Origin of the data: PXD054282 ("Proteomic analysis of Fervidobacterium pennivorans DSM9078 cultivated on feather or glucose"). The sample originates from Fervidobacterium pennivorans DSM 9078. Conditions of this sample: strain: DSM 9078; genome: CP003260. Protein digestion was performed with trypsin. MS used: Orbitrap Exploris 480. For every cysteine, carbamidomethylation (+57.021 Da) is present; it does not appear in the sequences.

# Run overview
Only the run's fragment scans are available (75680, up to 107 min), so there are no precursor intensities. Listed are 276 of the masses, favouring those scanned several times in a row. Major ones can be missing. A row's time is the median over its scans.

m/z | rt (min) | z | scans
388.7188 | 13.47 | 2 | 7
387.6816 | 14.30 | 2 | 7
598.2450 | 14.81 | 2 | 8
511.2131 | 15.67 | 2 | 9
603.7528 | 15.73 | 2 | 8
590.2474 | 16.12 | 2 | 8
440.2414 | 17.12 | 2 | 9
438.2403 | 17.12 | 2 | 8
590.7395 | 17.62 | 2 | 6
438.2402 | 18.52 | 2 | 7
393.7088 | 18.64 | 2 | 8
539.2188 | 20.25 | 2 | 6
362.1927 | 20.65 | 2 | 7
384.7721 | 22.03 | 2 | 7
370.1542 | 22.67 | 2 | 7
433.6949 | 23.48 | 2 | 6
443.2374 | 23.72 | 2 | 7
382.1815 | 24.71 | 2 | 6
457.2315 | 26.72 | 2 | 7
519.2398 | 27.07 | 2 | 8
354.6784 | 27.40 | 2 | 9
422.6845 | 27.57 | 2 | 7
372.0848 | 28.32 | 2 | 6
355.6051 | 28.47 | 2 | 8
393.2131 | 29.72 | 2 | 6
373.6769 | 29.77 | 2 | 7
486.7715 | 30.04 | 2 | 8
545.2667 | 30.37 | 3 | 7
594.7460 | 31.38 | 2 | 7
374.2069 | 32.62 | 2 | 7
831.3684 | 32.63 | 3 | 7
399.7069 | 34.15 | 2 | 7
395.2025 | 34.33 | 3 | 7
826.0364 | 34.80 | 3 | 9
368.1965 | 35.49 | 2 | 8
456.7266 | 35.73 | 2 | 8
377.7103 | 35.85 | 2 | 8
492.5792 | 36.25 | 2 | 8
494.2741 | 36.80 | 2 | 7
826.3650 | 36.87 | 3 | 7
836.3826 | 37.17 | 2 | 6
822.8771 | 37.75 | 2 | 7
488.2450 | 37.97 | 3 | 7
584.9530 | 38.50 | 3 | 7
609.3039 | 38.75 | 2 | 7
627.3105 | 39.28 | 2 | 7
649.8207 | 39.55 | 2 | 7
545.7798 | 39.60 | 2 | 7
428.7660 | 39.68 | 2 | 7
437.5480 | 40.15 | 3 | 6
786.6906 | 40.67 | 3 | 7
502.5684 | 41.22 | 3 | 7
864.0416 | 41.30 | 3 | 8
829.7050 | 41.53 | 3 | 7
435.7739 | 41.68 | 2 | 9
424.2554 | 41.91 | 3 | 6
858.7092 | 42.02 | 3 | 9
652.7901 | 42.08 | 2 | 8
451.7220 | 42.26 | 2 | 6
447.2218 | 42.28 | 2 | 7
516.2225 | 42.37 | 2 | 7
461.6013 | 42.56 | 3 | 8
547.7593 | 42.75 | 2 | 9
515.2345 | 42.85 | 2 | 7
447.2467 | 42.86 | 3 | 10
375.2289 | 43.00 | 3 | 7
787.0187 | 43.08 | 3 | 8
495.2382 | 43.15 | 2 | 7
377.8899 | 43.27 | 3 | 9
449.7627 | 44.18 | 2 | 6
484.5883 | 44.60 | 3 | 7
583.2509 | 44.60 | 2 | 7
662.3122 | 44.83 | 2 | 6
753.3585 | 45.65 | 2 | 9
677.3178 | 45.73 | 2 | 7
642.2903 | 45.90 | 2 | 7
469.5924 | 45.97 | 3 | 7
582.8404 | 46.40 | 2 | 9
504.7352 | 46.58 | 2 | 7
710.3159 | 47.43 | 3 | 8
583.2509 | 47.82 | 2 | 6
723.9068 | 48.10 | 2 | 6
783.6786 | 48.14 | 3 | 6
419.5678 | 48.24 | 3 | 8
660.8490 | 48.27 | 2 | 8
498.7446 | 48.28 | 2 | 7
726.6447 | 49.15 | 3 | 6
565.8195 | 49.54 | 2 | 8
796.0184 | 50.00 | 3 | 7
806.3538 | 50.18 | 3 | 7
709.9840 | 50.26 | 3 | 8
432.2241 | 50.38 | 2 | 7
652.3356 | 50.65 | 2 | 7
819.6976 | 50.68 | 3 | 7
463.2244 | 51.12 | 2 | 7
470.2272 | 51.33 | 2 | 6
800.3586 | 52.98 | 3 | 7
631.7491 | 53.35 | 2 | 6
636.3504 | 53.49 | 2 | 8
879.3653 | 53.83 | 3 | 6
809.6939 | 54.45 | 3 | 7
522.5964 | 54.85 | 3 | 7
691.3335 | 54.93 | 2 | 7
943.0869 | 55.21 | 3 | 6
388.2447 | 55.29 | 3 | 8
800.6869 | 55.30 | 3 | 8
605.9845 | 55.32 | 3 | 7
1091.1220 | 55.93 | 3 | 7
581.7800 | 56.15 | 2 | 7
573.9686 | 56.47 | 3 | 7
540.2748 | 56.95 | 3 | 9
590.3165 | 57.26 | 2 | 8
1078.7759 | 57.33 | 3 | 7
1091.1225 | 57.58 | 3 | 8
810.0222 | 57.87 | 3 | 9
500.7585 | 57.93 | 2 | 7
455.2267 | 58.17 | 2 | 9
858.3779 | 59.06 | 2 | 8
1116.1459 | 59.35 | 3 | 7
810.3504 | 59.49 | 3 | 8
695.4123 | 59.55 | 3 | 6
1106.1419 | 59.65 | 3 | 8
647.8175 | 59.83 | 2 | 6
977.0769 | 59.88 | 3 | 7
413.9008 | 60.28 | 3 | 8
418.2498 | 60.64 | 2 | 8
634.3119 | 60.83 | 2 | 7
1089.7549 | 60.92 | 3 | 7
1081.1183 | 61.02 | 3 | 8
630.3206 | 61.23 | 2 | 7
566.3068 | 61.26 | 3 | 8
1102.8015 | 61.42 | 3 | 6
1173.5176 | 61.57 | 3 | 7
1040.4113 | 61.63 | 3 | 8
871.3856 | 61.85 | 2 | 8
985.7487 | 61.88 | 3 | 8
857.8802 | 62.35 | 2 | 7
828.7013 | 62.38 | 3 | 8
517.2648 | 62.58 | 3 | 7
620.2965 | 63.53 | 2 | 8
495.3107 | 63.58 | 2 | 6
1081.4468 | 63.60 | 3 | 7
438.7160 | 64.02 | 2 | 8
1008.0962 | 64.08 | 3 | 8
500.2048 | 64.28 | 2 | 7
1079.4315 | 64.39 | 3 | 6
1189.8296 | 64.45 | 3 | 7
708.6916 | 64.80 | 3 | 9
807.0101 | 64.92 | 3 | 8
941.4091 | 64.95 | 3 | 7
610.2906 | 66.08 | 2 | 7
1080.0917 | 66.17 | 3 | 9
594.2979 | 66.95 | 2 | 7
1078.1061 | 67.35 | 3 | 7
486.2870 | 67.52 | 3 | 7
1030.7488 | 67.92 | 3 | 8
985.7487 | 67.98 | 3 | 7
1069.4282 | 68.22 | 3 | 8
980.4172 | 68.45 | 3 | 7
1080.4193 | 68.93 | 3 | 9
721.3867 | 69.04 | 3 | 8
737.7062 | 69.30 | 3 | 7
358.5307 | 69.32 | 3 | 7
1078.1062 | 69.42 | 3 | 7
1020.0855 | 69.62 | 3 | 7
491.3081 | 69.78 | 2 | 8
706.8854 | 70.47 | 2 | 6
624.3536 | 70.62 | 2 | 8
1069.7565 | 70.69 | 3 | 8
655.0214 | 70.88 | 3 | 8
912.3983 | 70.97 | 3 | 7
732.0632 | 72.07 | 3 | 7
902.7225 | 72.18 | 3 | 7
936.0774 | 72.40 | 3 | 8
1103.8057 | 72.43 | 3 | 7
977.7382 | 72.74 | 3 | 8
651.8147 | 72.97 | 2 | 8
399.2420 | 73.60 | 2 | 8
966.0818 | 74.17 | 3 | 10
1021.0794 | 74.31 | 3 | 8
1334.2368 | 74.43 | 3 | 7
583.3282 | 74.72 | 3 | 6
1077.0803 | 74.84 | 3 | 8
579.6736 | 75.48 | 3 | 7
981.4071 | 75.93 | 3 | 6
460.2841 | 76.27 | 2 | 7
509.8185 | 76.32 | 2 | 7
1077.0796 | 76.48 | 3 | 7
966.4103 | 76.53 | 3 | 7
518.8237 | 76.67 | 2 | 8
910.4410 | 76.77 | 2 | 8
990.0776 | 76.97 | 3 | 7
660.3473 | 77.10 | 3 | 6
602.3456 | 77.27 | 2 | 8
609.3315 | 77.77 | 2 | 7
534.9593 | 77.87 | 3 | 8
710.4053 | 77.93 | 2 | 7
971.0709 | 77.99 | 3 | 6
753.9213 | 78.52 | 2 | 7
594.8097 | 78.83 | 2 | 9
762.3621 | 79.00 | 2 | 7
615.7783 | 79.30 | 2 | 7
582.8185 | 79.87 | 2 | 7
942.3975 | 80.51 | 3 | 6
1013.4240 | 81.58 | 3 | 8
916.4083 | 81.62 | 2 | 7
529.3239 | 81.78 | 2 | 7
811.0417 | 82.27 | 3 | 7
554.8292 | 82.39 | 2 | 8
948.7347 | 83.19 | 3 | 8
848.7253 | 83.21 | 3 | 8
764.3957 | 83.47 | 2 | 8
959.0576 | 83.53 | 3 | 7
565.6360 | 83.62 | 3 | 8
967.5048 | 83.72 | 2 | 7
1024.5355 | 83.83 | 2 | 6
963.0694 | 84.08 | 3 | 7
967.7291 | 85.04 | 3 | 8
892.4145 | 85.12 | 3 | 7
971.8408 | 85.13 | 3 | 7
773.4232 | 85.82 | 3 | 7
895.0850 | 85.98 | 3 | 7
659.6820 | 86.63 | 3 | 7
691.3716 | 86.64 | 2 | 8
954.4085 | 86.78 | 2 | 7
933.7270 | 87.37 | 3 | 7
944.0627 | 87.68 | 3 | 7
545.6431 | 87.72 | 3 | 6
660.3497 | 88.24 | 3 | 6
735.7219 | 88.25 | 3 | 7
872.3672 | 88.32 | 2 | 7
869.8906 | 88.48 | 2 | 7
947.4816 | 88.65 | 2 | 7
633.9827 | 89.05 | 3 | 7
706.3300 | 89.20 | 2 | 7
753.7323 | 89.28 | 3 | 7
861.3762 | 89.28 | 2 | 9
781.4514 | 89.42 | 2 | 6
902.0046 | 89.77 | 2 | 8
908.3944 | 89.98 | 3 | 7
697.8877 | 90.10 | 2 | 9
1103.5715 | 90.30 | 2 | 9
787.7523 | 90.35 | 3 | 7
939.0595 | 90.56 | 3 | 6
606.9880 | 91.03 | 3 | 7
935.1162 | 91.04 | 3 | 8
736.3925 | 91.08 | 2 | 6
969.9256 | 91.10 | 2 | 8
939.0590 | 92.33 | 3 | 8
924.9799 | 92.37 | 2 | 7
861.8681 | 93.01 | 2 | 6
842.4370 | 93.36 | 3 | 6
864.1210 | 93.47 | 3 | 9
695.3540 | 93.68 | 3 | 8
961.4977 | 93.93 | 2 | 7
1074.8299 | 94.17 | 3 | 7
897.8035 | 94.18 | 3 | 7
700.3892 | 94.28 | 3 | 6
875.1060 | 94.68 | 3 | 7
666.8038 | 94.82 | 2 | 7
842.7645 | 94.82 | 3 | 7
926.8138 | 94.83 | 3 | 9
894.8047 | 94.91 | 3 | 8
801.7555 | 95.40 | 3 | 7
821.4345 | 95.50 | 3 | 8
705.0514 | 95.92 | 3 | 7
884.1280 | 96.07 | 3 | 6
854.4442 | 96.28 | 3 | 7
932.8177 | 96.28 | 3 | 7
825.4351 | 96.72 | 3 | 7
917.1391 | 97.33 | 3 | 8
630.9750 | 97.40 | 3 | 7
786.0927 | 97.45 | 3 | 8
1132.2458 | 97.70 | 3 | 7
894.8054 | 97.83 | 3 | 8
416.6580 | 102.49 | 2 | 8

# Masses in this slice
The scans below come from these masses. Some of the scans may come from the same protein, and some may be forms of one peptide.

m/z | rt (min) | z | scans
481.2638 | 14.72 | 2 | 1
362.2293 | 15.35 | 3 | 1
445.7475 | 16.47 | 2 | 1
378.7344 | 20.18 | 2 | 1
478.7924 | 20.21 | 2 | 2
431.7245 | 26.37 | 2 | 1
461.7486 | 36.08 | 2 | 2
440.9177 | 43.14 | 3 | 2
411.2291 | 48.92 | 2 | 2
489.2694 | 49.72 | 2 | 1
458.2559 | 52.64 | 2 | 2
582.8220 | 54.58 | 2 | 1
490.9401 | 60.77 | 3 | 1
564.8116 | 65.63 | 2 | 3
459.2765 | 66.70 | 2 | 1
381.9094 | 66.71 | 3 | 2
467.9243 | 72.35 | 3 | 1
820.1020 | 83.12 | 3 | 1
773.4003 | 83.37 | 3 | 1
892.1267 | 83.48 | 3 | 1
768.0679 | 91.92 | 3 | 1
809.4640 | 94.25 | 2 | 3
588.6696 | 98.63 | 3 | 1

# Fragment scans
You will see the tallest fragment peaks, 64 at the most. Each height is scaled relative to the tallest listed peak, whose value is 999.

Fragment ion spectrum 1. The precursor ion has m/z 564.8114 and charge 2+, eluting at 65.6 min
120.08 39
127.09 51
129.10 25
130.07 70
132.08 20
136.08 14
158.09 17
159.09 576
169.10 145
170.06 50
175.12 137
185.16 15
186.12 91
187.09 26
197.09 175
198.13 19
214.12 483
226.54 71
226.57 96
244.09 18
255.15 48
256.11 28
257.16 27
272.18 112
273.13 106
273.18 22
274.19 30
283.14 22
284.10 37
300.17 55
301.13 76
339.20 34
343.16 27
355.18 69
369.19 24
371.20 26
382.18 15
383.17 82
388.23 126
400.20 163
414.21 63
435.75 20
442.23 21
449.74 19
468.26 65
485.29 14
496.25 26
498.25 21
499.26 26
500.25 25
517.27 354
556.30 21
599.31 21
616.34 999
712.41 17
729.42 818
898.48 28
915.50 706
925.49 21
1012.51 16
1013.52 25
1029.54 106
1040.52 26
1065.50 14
Peaks accounted for: 158.09 -> y1-NH3, 159.09 -> imm(W), 175.12 -> y1, 186.12 -> a2, 197.09 -> b2-NH3, 214.12 -> b2, 244.09 -> internal EN, 257.16 -> y2-NH3, 272.18 -> internal WL-CO, 273.13 -> internal NW-CO, 274.19 -> y2, 300.17 -> internal WL, 301.13 -> internal NW, 371.20 -> y3-NH3, 382.18 -> b3-H2O, 383.17 -> b3-NH3, 388.23 -> y3, 400.20 -> b3, 442.23 -> internal VENV, 449.74 -> y7-NH3^2, 496.25 -> b4-NH3, 499.26 -> y4-H2O, 517.27 -> y4, 556.30 -> precursor-NH3^2, 599.31 -> y5-NH3, 616.34 -> y5, 729.42 -> y6, 898.48 -> y7-NH3, 915.50 -> y7, 1029.54 -> y8
Possible sequences:
1) VNWLVENVR - 99%
From: DNA-directed RNA polymerase subunit alpha (rpoA, H9UD69)

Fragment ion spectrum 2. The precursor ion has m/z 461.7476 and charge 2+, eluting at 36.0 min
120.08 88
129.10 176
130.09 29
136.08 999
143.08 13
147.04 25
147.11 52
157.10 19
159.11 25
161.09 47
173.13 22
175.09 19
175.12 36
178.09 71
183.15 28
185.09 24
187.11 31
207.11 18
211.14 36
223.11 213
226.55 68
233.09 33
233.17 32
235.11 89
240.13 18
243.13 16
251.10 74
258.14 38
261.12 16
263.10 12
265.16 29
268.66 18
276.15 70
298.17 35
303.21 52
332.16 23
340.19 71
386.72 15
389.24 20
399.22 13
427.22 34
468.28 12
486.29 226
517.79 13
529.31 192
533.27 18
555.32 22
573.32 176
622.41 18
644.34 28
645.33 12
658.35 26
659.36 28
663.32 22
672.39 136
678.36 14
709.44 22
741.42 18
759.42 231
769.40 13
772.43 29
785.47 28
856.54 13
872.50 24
Peaks accounted for: 129.10 -> y1-H2O, 130.09 -> y1-NH3, 136.08 -> imm(Y), 147.11 -> y1, 157.10 -> internal SP-CO, 159.11 -> internal SV-CO, 183.15 -> internal PL-CO, 185.09 -> internal SP, 187.11 -> internal SV, 211.14 -> internal PL, 223.11 -> a2, 233.09 -> b2-H2O, 243.13 -> internal LE, 251.10 -> b2, 258.14 -> y2-H2O, 276.15 -> y2, 298.17 -> internal SPL, 332.16 -> b3-H2O, 340.19 -> internal PLE, 389.24 -> y3, 427.22 -> internal SPLE, 468.28 -> y4-H2O, 486.29 -> y4, 555.32 -> y5-H2O, 573.32 -> y5, 672.39 -> y6, 741.42 -> y7-H2O, 759.42 -> y7
Possible sequences:
1) YSVSPLEK - 99%
From: DNA-directed RNA polymerase subunit alpha (rpoA, H9UD69)

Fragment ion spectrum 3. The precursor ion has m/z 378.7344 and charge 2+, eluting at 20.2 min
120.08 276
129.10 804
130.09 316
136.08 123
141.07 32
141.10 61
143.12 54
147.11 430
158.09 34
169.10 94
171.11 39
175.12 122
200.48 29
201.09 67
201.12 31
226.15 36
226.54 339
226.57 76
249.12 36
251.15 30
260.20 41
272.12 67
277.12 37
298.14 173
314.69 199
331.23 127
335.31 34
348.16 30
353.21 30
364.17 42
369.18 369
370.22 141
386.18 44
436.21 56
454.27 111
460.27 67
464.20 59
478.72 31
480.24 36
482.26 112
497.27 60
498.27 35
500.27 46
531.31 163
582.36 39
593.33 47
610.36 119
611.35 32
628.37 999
Peaks accounted for: 129.10 -> y1-H2O, 130.09 -> y1-NH3, 141.10 -> internal PA-CO, 147.11 -> y1, 169.10 -> internal PA, 201.09 -> internal AE, 226.15 -> b2, 260.20 -> y2, 272.12 -> internal AEA, 298.14 -> internal PAE, 314.69 -> y6^2, 331.23 -> y3, 369.18 -> internal PAEA, 370.22 -> precursor-NH3^2, 460.27 -> y4, 480.24 -> b5-NH3, 482.26 -> internal PAEAL, 497.27 -> b5, 531.31 -> y5, 582.36 -> a6, 593.33 -> b6-NH3, 610.36 -> b6, 628.37 -> y6
Possible sequences:
1) KPAEALK - 99%
From: DNA-directed RNA polymerase subunit alpha (rpoA, H9UD69)

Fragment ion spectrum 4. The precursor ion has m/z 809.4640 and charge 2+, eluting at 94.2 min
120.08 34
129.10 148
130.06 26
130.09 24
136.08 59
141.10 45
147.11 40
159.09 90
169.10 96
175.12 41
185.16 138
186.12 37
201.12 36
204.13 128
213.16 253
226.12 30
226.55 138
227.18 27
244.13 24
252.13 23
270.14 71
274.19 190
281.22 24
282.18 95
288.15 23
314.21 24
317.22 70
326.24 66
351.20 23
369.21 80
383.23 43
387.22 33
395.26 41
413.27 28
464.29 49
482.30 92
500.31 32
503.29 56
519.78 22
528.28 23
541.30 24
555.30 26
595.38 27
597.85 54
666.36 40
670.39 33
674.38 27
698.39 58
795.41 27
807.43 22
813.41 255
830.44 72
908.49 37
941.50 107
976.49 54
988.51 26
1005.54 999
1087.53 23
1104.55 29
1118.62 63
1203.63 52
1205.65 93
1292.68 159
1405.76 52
Peaks accounted for: 120.08 -> imm(F), 175.12 -> y1, 185.16 -> a2, 201.12 -> internal LS, 213.16 -> b2, 227.18 -> internal LL, 270.14 -> internal LSS-H2O, 274.19 -> y2, 288.15 -> internal LSS, 314.21 -> internal LLS, 326.24 -> b3, 395.26 -> b4-H2O, 413.27 -> b4, 482.30 -> b5-H2O, 500.31 -> b5, 595.38 -> b6-H2O, 674.38 -> y6, 908.49 -> y8, 988.51 -> y9-NH3, 1005.54 -> y9, 1118.62 -> y10, 1205.65 -> y11, 1292.68 -> y12, 1405.76 -> y13
Possible sequences:
1) VLLSSIPSFAITDVR - 99%
From: DNA-directed RNA polymerase subunit alpha (rpoA, H9UD69)

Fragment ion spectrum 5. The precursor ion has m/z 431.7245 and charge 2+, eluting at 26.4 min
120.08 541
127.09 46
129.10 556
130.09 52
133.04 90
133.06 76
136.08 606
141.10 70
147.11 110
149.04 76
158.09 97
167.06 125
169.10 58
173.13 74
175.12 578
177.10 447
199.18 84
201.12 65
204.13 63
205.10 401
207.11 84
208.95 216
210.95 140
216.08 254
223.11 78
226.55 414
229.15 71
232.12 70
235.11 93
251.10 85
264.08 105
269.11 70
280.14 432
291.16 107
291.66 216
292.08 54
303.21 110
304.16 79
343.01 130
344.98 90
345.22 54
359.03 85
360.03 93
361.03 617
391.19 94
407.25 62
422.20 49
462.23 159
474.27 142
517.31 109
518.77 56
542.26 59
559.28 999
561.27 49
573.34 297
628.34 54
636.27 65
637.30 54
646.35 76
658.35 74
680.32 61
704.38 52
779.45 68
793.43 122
Peaks accounted for: 120.08 -> imm(F), 158.09 -> y1-NH3, 175.12 -> y1, 177.10 -> a2, 205.10 -> b2, 223.11 -> y4-NH3^2, 280.14 -> y5^2, 304.16 -> b3, 391.19 -> y3, 462.23 -> y4, 542.26 -> y5-NH3, 559.28 -> b6, 658.35 -> y6
Possible sequences:
1) GFVPASER - 99%
From: DNA-directed RNA polymerase subunit alpha (rpoA, H9UD69)

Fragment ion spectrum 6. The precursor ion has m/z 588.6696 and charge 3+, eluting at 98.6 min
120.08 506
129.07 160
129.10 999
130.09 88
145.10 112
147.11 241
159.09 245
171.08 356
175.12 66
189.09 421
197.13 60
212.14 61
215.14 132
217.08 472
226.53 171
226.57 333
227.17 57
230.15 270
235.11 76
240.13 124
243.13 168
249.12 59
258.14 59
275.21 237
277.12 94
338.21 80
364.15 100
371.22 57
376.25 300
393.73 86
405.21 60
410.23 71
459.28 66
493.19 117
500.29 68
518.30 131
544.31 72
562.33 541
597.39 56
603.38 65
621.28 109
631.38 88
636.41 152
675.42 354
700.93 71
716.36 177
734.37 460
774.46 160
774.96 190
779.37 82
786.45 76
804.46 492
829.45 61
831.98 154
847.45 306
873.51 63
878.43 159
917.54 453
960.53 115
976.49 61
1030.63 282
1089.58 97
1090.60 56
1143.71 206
Peaks accounted for: 120.08 -> imm(F), 129.10 -> y1-H2O, 130.09 -> y1-NH3, 147.11 -> y1, 159.09 -> imm(W), 189.09 -> a2, 212.14 -> internal TK-H2O, 215.14 -> internal LE-CO, 217.08 -> b2, 227.17 -> internal LI, 230.15 -> internal TK, 240.13 -> internal EK-H2O, 243.13 -> internal LE, 249.12 -> internal FE-CO, 258.14 -> internal EK, 275.21 -> y2, 277.12 -> internal FE, 338.21 -> y5^2, 364.15 -> b3, 376.25 -> y3, 393.73 -> y6-H2O^2, 405.21 -> internal FEK, 459.28 -> y7^2, 493.19 -> b4, 518.30 -> internal FEKL, 562.33 -> y4, 621.28 -> b5, 636.41 -> y10^2, 675.42 -> y5, 700.93 -> y11^2, 716.36 -> b6-H2O, 734.37 -> b6, 774.46 -> y12^2, 774.96 -> y12^2 M+1, 786.45 -> y6-H2O, 804.46 -> y6, 829.45 -> b7-H2O, 831.98 -> y13^2, 847.45 -> b7, 917.54 -> y7, 960.53 -> b8, 1030.63 -> y8, 1089.58 -> b9, 1143.71 -> y9
Possible sequences:
1) TDFEKLILEIWTKK - 99%
From: DNA-directed RNA polymerase subunit alpha (rpoA, H9UD69)

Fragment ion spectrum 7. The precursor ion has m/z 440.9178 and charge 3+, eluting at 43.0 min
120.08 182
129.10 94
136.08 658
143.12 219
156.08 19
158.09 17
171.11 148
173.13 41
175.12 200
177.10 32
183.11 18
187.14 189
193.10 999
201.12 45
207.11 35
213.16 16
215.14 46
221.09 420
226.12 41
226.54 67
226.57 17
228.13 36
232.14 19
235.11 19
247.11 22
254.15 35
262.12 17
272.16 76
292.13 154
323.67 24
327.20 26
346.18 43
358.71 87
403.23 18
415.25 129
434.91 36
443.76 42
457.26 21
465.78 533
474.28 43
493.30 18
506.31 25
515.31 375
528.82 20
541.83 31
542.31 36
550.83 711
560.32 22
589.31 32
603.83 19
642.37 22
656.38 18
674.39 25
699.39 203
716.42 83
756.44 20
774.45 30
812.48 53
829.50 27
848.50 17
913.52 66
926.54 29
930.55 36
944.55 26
Peaks accounted for: 136.08 -> imm(Y), 143.12 -> internal AV-CO, 158.09 -> y1-NH3, 171.11 -> internal AV, 173.13 -> internal VT-CO, 175.12 -> y1, 183.11 -> internal VT-H2O, 187.14 -> internal TI-CO, 193.10 -> a2, 201.12 -> internal VT, 207.11 -> internal YA-CO, 215.14 -> internal TI, 221.09 -> b2, 235.11 -> internal YA, 254.15 -> internal AVT-H2O, 272.16 -> internal AVT, 292.13 -> b3, 358.71 -> y6^2, 415.25 -> y7^2, 434.91 -> precursor-H2O^3, 457.26 -> y8-NH3^2, 465.78 -> y8^2, 506.31 -> y9-H2O^2, 515.31 -> y9^2, 541.83 -> y10-H2O^2, 542.31 -> y10-NH3^2, 550.83 -> y10^2, 642.37 -> y5-NH3, 699.39 -> y6-NH3, 716.42 -> y6, 812.48 -> y7-NH3, 829.50 -> y7, 913.52 -> y8-NH3, 930.55 -> y8
Possible sequences:
1) GYAVTIGNTLRR - 99%
From: DNA-directed RNA polymerase subunit alpha (rpoA, H9UD69)

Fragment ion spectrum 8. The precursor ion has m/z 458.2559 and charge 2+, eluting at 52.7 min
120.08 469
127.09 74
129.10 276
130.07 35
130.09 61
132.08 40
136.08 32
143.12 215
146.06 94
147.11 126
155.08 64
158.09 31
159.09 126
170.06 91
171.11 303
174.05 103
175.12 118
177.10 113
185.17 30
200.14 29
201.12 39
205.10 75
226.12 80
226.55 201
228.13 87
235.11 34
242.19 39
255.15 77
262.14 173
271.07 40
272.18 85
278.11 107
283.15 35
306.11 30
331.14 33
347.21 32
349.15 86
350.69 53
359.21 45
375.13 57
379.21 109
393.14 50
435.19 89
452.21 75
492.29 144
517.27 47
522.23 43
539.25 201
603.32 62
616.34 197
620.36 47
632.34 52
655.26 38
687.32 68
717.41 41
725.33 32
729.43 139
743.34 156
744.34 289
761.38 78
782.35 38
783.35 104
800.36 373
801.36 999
Against scan 1, this peptide measures about 213.11 Da lighter. Shared peaks include that scan's y1, y4, y5 and y6.
Peaks accounted for: 158.09 -> y1-NH3, 159.09 -> imm(W), 175.12 -> y1, 272.18 -> a2, 517.27 -> y4, 616.34 -> y5, 729.43 -> y6
Possible sequences:
1) WLVENVR - 80%
2) something else - 20%
From: DNA-directed RNA polymerase subunit alpha (rpoA, H9UD69), if the peptide is right

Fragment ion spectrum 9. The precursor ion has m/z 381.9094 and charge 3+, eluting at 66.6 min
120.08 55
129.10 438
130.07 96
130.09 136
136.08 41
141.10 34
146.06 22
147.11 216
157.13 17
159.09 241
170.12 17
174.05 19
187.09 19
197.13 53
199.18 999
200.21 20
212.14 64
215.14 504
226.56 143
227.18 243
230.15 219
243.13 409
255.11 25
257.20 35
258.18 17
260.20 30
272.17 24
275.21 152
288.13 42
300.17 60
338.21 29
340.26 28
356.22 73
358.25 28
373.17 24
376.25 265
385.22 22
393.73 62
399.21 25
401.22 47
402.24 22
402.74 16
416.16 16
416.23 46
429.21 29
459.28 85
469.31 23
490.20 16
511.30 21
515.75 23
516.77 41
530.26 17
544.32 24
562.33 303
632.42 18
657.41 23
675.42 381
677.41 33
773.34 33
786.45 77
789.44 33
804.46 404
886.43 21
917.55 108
Against scan 6, this peptide measures about 620.28 Da lighter. The peaks in common include that scan's y2, y3, y4, y5, y5^2, y6, y7 and y7^2. Shifted by that mass: scan 6's b7 to 227.18 (b2 here), b8 to 340.26 (b3 here), b9 to 469.31 (b4 here).
Peaks accounted for: 129.10 -> y1-H2O, 130.09 -> y1-NH3, 147.11 -> y1, 159.09 -> imm(W), 199.18 -> a2, 212.14 -> internal TK-H2O, 215.14 -> internal LE-CO, 227.18 -> b2, 230.15 -> internal TK, 243.13 -> internal LE, 257.20 -> y2-H2O, 258.18 -> y2-NH3, 272.17 -> internal IW-CO, 275.21 -> y2, 288.13 -> internal WT, 300.17 -> internal IW, 338.21 -> y5^2, 340.26 -> b3, 356.22 -> internal ILE, 358.25 -> y3-H2O, 376.25 -> y3, 393.73 -> y6-H2O^2, 401.22 -> internal IWT, 402.74 -> y6^2, 416.23 -> internal WTK, 429.21 -> internal EIW, 459.28 -> y7^2, 469.31 -> b4, 530.26 -> internal EIWT, 544.32 -> y4-H2O, 562.33 -> y4, 657.41 -> y5-H2O, 675.42 -> y5, 786.45 -> y6-H2O, 804.46 -> y6, 917.55 -> y7
Possible sequences:
1) LILEIWTKK - 99%
From: DNA-directed RNA polymerase subunit alpha (rpoA, H9UD69)

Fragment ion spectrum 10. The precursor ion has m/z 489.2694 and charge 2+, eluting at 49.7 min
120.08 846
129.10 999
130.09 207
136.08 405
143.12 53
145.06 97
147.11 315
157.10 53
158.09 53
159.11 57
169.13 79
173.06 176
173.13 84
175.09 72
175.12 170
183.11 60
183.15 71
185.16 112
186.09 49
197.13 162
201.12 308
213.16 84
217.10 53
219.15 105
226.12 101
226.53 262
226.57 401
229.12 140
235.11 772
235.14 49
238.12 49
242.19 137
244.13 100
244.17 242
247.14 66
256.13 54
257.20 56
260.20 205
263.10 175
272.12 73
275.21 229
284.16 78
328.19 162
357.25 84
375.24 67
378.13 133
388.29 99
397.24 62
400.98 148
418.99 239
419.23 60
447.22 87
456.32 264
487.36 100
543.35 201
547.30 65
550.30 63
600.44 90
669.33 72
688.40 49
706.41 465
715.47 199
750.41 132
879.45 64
Peaks accounted for: 129.10 -> y1-H2O, 130.09 -> y1-NH3, 136.08 -> imm(Y), 145.06 -> a2, 147.11 -> y1, 173.06 -> b2, 242.19 -> y2-H2O, 244.13 -> a3, 260.20 -> y2, 272.12 -> b3, 284.16 -> internal SPV, 397.24 -> internal SPVL, 447.22 -> internal VYSP, 456.32 -> y4, 543.35 -> y5, 688.40 -> y6-H2O, 706.41 -> y6
Possible sequences:
1) DGVYSPVLK - 99%
From: DNA-directed RNA polymerase subunit alpha (rpoA, H9UD69)

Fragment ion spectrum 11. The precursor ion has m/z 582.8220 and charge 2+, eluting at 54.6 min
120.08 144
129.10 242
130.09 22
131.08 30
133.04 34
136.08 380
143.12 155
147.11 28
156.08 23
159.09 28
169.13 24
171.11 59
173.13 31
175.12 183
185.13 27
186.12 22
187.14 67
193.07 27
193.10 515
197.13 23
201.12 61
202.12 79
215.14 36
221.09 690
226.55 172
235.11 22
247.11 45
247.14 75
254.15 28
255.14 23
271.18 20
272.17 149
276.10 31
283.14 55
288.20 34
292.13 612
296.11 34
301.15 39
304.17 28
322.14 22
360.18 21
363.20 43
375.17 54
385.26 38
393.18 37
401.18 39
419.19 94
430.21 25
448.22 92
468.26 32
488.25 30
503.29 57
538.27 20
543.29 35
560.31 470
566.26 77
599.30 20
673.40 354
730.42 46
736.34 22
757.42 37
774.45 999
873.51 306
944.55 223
Relative to scan 7, the neutral mass is about 156.10 Da lighter. The peaks in common include that scan's b2, b3 and y1. Moved by the same mass: that scan's y6 to 560.31 (y5 here), y7 to 673.40 (y6 here), y8 to 774.45 (y7 here).
Peaks accounted for: 136.08 -> imm(Y), 143.12 -> internal AV-CO, 171.11 -> internal AV, 173.13 -> internal VT-CO, 175.12 -> y1, 187.14 -> internal TI-CO, 193.10 -> a2, 197.13 -> internal TI-H2O, 201.12 -> internal VT, 215.14 -> internal TI, 221.09 -> b2, 235.11 -> internal YA, 271.18 -> y2-NH3, 288.20 -> y2, 292.13 -> b3, 503.29 -> y4, 543.29 -> y5-NH3, 560.31 -> y5, 673.40 -> y6, 757.42 -> y7-NH3, 774.45 -> y7, 873.51 -> y8, 944.55 -> y9
Possible sequences:
1) GYAVTIGNTLR - 99%
From: DNA-directed RNA polymerase subunit alpha (rpoA, H9UD69)

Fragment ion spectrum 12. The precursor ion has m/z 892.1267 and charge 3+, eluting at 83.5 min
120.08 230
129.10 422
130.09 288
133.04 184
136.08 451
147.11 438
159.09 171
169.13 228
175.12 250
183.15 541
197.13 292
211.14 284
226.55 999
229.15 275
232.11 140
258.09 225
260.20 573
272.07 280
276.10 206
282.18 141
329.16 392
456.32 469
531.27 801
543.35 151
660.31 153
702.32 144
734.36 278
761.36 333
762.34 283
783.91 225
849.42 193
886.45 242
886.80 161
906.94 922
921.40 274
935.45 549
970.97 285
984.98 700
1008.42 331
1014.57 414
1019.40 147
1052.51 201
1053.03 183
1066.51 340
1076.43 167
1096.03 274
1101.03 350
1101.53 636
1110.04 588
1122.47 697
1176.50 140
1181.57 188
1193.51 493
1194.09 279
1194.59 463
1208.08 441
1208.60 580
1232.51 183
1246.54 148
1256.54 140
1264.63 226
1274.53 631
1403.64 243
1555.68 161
Against scan 10, the neutral mass is about 1696.83 Da heavier. The peaks in common include scan 10's y1, y2, y4 and y5.
Peaks accounted for: 129.10 -> y1-H2O, 130.09 -> y1-NH3, 136.08 -> imm(Y), 147.11 -> y1, 159.09 -> imm(W), 260.20 -> y2, 456.32 -> y4, 543.35 -> y5, 734.36 -> b12^2, 783.91 -> b13^2, 849.42 -> b14^2, 886.45 -> precursor-NH3^3, 906.94 -> b15^2, 935.45 -> b16^2, 984.98 -> b17^2, 1066.51 -> b18^2, 1101.03 -> b19-H2O^2, 1101.53 -> b19-NH3^2, 1110.04 -> b19^2, 1208.08 -> b21^2, 1264.63 -> b22^2
Possible sequences:
1) SERNERPEIGWIVMDGVYSPVLK - 90%
From: DNA-directed RNA polymerase subunit alpha (rpoA, H9UD69)

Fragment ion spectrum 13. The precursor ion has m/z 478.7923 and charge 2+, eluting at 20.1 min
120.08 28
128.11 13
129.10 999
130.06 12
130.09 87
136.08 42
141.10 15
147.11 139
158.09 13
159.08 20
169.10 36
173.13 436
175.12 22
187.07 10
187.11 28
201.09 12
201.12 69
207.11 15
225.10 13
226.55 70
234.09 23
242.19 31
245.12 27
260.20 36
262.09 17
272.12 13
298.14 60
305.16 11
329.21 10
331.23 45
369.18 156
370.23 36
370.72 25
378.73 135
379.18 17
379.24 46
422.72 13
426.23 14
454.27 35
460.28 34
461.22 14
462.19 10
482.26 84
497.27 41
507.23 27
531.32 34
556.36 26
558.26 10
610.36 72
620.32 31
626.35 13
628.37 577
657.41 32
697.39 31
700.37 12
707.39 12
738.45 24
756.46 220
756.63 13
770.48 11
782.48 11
Compared with scan 3, this peptide measures about 200.12 Da heavier. Recurring here: scan 3's y1, y2, y3, y4, y5 and y6. Shifted by that mass: that scan's b5 to 697.39 (b7 here).
Peaks accounted for: 129.10 -> y1-H2O, 130.09 -> y1-NH3, 141.10 -> internal PA-CO, 147.11 -> y1, 169.10 -> internal PA, 173.13 -> a2, 201.09 -> internal AE, 201.12 -> b2, 242.19 -> y2-H2O, 260.20 -> y2, 272.12 -> internal AEA, 298.14 -> internal PAE, 331.23 -> y3, 369.18 -> internal PAEA, 378.73 -> y7^2, 426.23 -> internal KPAE, 460.28 -> y4, 482.26 -> internal PAEAL, 531.32 -> y5, 610.36 -> y6-H2O, 626.35 -> b6, 628.37 -> y6, 697.39 -> b7, 738.45 -> y7-H2O, 756.46 -> y7
Possible sequences:
1) SIKPAEALK - 99%
From: DNA-directed RNA polymerase subunit alpha (rpoA, H9UD69)

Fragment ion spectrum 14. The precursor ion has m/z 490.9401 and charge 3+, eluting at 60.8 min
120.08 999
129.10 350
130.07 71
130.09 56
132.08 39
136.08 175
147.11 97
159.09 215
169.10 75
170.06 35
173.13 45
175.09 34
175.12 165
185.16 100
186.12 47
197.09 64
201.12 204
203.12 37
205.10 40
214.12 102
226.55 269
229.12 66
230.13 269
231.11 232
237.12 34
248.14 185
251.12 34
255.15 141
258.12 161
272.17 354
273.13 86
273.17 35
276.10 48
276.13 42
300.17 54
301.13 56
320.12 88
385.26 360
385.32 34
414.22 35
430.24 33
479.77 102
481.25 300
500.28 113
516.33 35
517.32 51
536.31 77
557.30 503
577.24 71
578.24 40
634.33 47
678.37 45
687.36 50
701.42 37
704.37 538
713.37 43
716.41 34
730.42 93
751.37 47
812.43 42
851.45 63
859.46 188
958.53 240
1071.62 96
Relative to scan 1, this peptide measures about 342.19 Da heavier. The peaks in common include scan 1's b2. Moved by the same mass: scan 1's y3 to 730.42 (y6 here), y4 to 859.46 (y7 here), y5 to 958.53 (y8 here), y6 to 1071.62 (y9 here).
Peaks accounted for: 129.10 -> y1-H2O, 130.09 -> y1-NH3, 147.11 -> y1, 159.09 -> imm(W), 186.12 -> a2, 197.09 -> b2-NH3, 214.12 -> b2, 430.24 -> y7^2, 479.77 -> y8^2, 500.28 -> y4-NH3, 536.31 -> y9^2, 730.42 -> y6, 859.46 -> y7, 958.53 -> y8, 1071.62 -> y9
Possible sequences:
1) VNWLVENVRVDK - 99%
From: DNA-directed RNA polymerase subunit alpha (rpoA, H9UD69)

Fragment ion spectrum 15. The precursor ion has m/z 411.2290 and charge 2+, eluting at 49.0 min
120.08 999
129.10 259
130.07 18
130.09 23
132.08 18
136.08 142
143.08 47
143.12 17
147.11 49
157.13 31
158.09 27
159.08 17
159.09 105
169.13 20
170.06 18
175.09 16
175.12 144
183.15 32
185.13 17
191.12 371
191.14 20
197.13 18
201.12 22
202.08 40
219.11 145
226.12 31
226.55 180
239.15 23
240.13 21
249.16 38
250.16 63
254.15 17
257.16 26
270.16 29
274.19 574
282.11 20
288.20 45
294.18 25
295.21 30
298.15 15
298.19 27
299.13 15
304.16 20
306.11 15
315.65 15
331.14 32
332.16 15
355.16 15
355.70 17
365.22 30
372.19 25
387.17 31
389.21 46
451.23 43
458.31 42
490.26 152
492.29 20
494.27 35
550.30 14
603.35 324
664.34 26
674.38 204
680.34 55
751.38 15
Relative to scan 4, the neutral mass is about 796.47 Da lighter. Recurring here: that scan's y1, y2 and y6.
Peaks accounted for: 120.08 -> imm(F), 157.13 -> internal AI-CO, 158.09 -> y1-NH3, 175.12 -> y1, 185.13 -> internal AI, 191.12 -> a2, 219.11 -> b2, 257.16 -> y2-NH3, 274.19 -> y2, 372.19 -> y3-NH3, 389.21 -> y3, 490.26 -> y4, 603.35 -> y5, 674.38 -> y6
Possible sequences:
1) FAITDVR - 99%
From: DNA-directed RNA polymerase subunit alpha (rpoA, H9UD69)

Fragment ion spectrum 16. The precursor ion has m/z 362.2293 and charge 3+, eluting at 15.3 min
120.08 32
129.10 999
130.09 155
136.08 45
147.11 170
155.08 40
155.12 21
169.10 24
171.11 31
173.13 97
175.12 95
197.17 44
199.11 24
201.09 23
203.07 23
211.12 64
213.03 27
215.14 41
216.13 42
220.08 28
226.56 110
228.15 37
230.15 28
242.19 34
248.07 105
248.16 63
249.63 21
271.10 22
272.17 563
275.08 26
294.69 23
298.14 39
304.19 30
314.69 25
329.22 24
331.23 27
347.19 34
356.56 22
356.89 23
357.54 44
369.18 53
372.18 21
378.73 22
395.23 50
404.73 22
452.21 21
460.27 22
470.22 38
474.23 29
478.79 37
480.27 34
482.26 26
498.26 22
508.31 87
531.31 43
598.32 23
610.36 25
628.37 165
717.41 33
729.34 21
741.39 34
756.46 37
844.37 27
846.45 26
Compared with scan 13, the neutral mass is about 128.10 Da heavier. Shared peaks include scan 13's y1, y3, y4, y5, y6, y7 and y7^2. Shifted by that mass: scan 13's b2 to 329.22 (b3 here).
Peaks accounted for: 129.10 -> y1-H2O, 130.09 -> y1-NH3, 147.11 -> y1, 199.11 -> b2-NH3, 216.13 -> b2, 242.19 -> y2-H2O, 298.14 -> internal PAE, 314.69 -> y6^2, 329.22 -> b3, 331.23 -> y3, 356.56 -> precursor-NH3^3, 356.89 -> precursor-NH3^3 M+1, 369.18 -> internal PAEA, 378.73 -> y7^2, 404.73 -> b8-NH3^2, 460.27 -> y4, 478.79 -> y9^2, 482.26 -> internal PAEAL, 531.31 -> y5, 610.36 -> y6-H2O, 628.37 -> y6, 756.46 -> y7
Possible sequences:
1) KSIKPAEALK - 99%
From: DNA-directed RNA polymerase subunit alpha (rpoA, H9UD69)

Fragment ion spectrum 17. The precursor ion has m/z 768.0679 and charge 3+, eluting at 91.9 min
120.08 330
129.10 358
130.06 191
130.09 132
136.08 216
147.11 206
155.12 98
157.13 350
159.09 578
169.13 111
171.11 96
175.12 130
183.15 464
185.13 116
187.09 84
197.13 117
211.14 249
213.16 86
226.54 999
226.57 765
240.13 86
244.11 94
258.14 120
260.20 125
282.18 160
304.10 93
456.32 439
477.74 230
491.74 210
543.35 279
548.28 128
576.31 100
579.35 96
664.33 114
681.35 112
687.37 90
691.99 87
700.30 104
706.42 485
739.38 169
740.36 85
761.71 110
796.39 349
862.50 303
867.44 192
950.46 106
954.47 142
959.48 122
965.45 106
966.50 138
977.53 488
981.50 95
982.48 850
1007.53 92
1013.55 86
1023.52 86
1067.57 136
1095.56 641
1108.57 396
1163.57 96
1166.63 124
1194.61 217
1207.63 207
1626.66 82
Relative to scan 12, this peptide measures about 372.18 Da lighter. The peaks in common include that scan's y1, y2, y4 and y5. Shifted by that mass, divided by the ion's charge: that scan's b12^2 to 548.28 (b9^2 here).
Peaks accounted for: 129.10 -> y1-H2O, 130.09 -> y1-NH3, 136.08 -> imm(Y), 147.11 -> y1, 159.09 -> imm(W), 169.13 -> internal PV-CO, 171.11 -> internal IG, 197.13 -> internal PV, 213.16 -> internal IV, 244.11 -> internal GW, 260.20 -> y2, 304.10 -> internal MDG, 456.32 -> y4, 491.74 -> b8^2, 543.35 -> y5, 548.28 -> b9^2, 706.42 -> y6, 739.38 -> b6, 740.36 -> b13-H2O^2, 796.39 -> b7, 862.50 -> y8, 954.47 -> a8, 965.45 -> b8-NH3, 977.53 -> y9, 982.48 -> b8, 1067.57 -> a9, 1095.56 -> b9, 1108.57 -> y10, 1166.63 -> a10, 1194.61 -> b10, 1207.63 -> y11
Possible sequences:
1) NERPEIGWIVMDGVYSPVLK - 99%
From: DNA-directed RNA polymerase subunit alpha (rpoA, H9UD69)

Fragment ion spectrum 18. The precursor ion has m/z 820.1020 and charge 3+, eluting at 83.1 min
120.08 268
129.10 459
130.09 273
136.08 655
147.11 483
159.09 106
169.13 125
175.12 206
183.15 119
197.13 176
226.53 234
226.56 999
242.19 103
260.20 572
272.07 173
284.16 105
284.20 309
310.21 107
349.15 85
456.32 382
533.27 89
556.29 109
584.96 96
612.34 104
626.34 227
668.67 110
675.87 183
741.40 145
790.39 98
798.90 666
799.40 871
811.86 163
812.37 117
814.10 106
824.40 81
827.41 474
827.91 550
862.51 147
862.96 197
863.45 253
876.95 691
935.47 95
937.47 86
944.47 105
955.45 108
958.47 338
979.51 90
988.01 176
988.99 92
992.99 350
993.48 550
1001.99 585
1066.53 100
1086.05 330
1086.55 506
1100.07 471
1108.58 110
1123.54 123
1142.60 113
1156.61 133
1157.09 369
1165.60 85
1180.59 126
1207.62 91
Compared with scan 17, the neutral mass is about 156.10 Da heavier. The peaks in common include that scan's y1, y2, y4, y8, y10 and y11. Moved by the same mass, divided by the ion's charge: that scan's b9^2 to 626.34 (b10^2 here).
Peaks accounted for: 129.10 -> y1-H2O, 130.09 -> y1-NH3, 136.08 -> imm(Y), 147.11 -> y1, 159.09 -> imm(W), 169.13 -> internal PV-CO, 197.13 -> internal PV, 242.19 -> y2-H2O, 260.20 -> y2, 284.16 -> internal SPV, 310.21 -> internal PVL, 456.32 -> y4, 556.29 -> b4, 626.34 -> b10^2, 675.87 -> b11^2, 741.40 -> b12^2, 790.39 -> b13-NH3^2, 798.90 -> b13^2, 799.40 -> b13^2 M+1, 814.10 -> precursor-H2O^3, 827.41 -> b14^2, 827.91 -> b14^2 M+1, 862.51 -> y8, 876.95 -> b15^2, 935.47 -> b8-NH3, 958.47 -> b16^2, 992.99 -> b17-H2O^2, 993.48 -> b17-NH3^2, 1001.99 -> b17^2, 1086.05 -> y19-NH3^2, 1086.55 -> y19-NH3^2 M+1, 1100.07 -> b19^2, 1108.58 -> y10, 1142.60 -> y20-H2O^2, 1156.61 -> b20^2, 1207.62 -> y11
Possible sequences:
1) RNERPEIGWIVMDGVYSPVLK - 99%
From: DNA-directed RNA polymerase subunit alpha (rpoA, H9UD69)

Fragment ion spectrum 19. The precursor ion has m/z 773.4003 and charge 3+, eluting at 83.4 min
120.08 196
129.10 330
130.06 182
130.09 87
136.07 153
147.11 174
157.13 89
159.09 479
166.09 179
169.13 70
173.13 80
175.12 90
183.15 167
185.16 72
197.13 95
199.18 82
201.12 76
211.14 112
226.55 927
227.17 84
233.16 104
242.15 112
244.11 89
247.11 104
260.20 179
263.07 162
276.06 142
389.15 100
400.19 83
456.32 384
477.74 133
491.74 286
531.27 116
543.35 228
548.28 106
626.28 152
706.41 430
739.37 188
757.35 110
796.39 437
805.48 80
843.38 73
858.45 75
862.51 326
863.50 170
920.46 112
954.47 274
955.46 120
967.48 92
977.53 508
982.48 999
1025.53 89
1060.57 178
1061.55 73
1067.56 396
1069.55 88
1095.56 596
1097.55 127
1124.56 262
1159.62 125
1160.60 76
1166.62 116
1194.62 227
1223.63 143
Against scan 17, this peptide measures about 16.00 Da heavier. Shared peaks include that scan's b10, y1, y2, y4, y5, y6, y8 and y9. Moved by the same mass: that scan's y10 to 1124.56, y11 to 1223.63.
Peaks accounted for: 129.10 -> y1-H2O, 130.09 -> y1-NH3, 136.07 -> imm(Y), 147.11 -> y1, 159.09 -> imm(W), 169.13 -> internal PV-CO, 197.13 -> internal PV, 244.11 -> internal GW, 247.11 -> internal VM(+15.99), 260.20 -> y2, 263.07 -> internal M(+15.99)D, 400.19 -> b3, 456.32 -> y4, 491.74 -> b8^2, 543.35 -> y5, 548.28 -> b9^2, 626.28 -> b5, 706.41 -> y6, 739.37 -> b6, 757.35 -> b13^2, 796.39 -> b7, 805.48 -> y7, 862.51 -> y8, 954.47 -> a8, 977.53 -> y9, 982.48 -> b8, 1060.57 -> y10-CH4SO, 1067.56 -> a9, 1095.56 -> b9, 1124.56 -> y10, 1194.62 -> b10, 1223.63 -> y11
Possible sequences:
1) NERPEIGWIVM(+15.99)DGVYSPVLK - 99%
From: DNA-directed RNA polymerase subunit alpha (rpoA, H9UD69)

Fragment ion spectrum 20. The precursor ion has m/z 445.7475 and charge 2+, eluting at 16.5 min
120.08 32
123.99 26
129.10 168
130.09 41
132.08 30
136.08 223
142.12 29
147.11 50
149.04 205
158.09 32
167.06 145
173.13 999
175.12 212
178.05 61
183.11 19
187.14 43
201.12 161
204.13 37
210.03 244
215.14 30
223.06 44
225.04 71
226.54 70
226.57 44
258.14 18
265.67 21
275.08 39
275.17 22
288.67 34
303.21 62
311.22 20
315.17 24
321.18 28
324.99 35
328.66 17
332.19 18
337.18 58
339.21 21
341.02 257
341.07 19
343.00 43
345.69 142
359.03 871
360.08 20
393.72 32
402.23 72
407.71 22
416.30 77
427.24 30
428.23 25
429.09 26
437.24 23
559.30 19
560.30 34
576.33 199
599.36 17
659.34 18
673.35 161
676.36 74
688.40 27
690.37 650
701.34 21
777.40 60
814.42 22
Peaks accounted for: 158.09 -> y1-NH3, 173.13 -> a2, 175.12 -> y1, 183.11 -> b2-H2O, 201.12 -> b2, 275.08 -> internal NC, 288.67 -> y4^2, 303.21 -> y2, 315.17 -> b3, 337.18 -> y5-NH3^2, 345.69 -> y5^2, 393.72 -> y6-NH3^2, 402.23 -> y6^2, 416.30 -> y3, 437.24 -> precursor-NH3^2, 559.30 -> y4-NH3, 576.33 -> y4, 673.35 -> y5-NH3, 690.37 -> y5
Possible sequences:
1) SLNCLKR - 99%
From: DNA-directed RNA polymerase subunit alpha (rpoA, H9UD69)

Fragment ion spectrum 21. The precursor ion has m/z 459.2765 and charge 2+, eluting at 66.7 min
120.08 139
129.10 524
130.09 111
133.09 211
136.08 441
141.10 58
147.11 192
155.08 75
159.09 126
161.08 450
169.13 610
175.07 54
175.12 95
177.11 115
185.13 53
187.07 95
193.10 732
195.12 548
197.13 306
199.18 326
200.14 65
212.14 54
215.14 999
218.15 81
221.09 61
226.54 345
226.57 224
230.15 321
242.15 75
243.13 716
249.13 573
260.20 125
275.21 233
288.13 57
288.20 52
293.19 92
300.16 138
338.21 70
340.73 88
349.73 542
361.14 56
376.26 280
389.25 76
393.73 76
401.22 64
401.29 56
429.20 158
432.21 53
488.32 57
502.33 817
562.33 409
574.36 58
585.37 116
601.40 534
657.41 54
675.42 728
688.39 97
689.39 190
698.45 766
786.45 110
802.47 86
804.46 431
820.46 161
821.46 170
Compared with scan 9, the neutral mass is about 226.17 Da lighter. The peaks in common include that scan's y1, y2, y3, y4, y5, y5^2 and y6. Shifted by that mass: that scan's b4 to 243.13 (b2 here).
Peaks accounted for: 129.10 -> y1-H2O, 130.09 -> y1-NH3, 147.11 -> y1, 159.09 -> imm(W), 215.14 -> a2, 243.13 -> b2, 275.21 -> y2, 338.21 -> y5^2, 376.26 -> y3, 393.73 -> y6-H2O^2, 401.22 -> internal IWT, 562.33 -> y4, 657.41 -> y5-H2O, 675.42 -> y5, 786.45 -> y6-H2O, 804.46 -> y6
Possible sequences:
1) LEIWTKK - 99%
From: DNA-directed RNA polymerase subunit alpha (rpoA, H9UD69)

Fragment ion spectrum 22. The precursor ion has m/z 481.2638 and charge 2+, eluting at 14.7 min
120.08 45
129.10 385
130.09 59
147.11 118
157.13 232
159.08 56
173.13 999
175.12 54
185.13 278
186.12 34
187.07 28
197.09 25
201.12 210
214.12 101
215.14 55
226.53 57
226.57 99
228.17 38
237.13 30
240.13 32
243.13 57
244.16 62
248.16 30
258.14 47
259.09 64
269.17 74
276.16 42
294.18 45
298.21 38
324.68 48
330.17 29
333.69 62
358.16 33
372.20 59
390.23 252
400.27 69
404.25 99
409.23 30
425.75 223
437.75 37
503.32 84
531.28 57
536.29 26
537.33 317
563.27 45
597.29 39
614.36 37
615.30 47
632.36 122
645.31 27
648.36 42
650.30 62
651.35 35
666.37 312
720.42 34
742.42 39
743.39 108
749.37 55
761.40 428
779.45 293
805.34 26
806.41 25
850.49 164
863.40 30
Peaks accounted for: 129.10 -> y1-H2O, 130.09 -> y1-NH3, 147.11 -> y1, 173.13 -> a2, 201.12 -> b2, 258.14 -> y2-H2O, 276.16 -> y2, 330.17 -> b3, 358.16 -> internal EEV, 372.20 -> y6-H2O^2, 404.25 -> y3, 437.75 -> y7^2, 503.32 -> y4, 614.36 -> y5-H2O, 632.36 -> y5, 743.39 -> y6-H2O, 761.40 -> y6
Possible sequences:
1) SLEEVKEK - 99%
From: DNA-directed RNA polymerase subunit alpha (rpoA, H9UD69)

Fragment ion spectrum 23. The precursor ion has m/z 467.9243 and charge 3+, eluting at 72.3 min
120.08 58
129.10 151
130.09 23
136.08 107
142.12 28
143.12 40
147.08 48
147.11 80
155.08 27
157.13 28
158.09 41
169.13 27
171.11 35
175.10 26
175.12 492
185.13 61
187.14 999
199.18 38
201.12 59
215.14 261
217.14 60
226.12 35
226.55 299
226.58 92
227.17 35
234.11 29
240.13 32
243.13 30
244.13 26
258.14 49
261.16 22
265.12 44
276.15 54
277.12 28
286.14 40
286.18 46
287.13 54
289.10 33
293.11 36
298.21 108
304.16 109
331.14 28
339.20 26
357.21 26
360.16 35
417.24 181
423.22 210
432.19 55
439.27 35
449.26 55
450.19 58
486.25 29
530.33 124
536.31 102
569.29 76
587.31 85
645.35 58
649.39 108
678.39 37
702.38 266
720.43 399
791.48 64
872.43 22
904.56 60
Peaks accounted for: 158.09 -> y1-NH3, 175.12 -> y1, 226.12 -> b2-H2O, 244.13 -> b2, 286.14 -> internal IGD, 287.13 -> y2-NH3, 304.16 -> y2, 339.20 -> b3-H2O, 357.21 -> b3, 417.24 -> y3, 486.25 -> b4, 530.33 -> y4, 569.29 -> b5-H2O, 587.31 -> b5, 645.35 -> y5, 702.38 -> y6, 872.43 -> b8
Possible sequences:
1) DKIETIGDLLER - 99%
From: DNA-directed RNA polymerase subunit alpha (rpoA, H9UD69)

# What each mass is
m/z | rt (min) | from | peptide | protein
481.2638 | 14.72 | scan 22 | SLEEVKEK | rpoA
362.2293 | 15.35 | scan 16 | KSIKPAEALK | rpoA
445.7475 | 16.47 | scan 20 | SLNCLKR | rpoA
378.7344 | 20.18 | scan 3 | KPAEALK | rpoA
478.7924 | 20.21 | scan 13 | SIKPAEALK | rpoA
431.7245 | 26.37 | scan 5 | GFVPASER | rpoA
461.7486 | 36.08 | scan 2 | YSVSPLEK | rpoA
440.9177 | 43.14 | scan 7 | GYAVTIGNTLRR | rpoA
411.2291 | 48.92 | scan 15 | FAITDVR | rpoA
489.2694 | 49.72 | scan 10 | DGVYSPVLK | rpoA
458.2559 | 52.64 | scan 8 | WLVENVR (uncertain) | rpoA, if the peptide is right
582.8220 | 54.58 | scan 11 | GYAVTIGNTLR | rpoA
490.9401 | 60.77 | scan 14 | VNWLVENVRVDK | rpoA
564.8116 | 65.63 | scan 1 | VNWLVENVR | rpoA
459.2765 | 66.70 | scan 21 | LEIWTKK | rpoA
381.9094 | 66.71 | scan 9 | LILEIWTKK | rpoA
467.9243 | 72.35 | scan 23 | DKIETIGDLLER | rpoA
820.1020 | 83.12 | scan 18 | RNERPEIGWIVMDGVYSPVLK | rpoA
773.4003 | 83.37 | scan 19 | NERPEIGWIVM(+15.99)DGVYSPVLK | rpoA
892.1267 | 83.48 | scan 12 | SERNERPEIGWIVMDGVYSPVLK | rpoA
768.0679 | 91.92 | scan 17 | NERPEIGWIVMDGVYSPVLK | rpoA
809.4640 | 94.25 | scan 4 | VLLSSIPSFAITDVR | rpoA
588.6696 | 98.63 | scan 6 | TDFEKLILEIWTKK | rpoA

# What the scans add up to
- Scans 1, 2, 3, 4, 5, 6, 7, 9, 10, 11, 12, 13, 14, 15, 16, 17, 18, 19, 20, 21, 22 and 23: 21 peptides of DNA-directed RNA polymerase subunit alpha (rpoA, H9UD69). These scans cover residues 25-59, 153-192, 194-216, 274-292 and 307-314 of its 328 residues. Scan 8 may belong here too.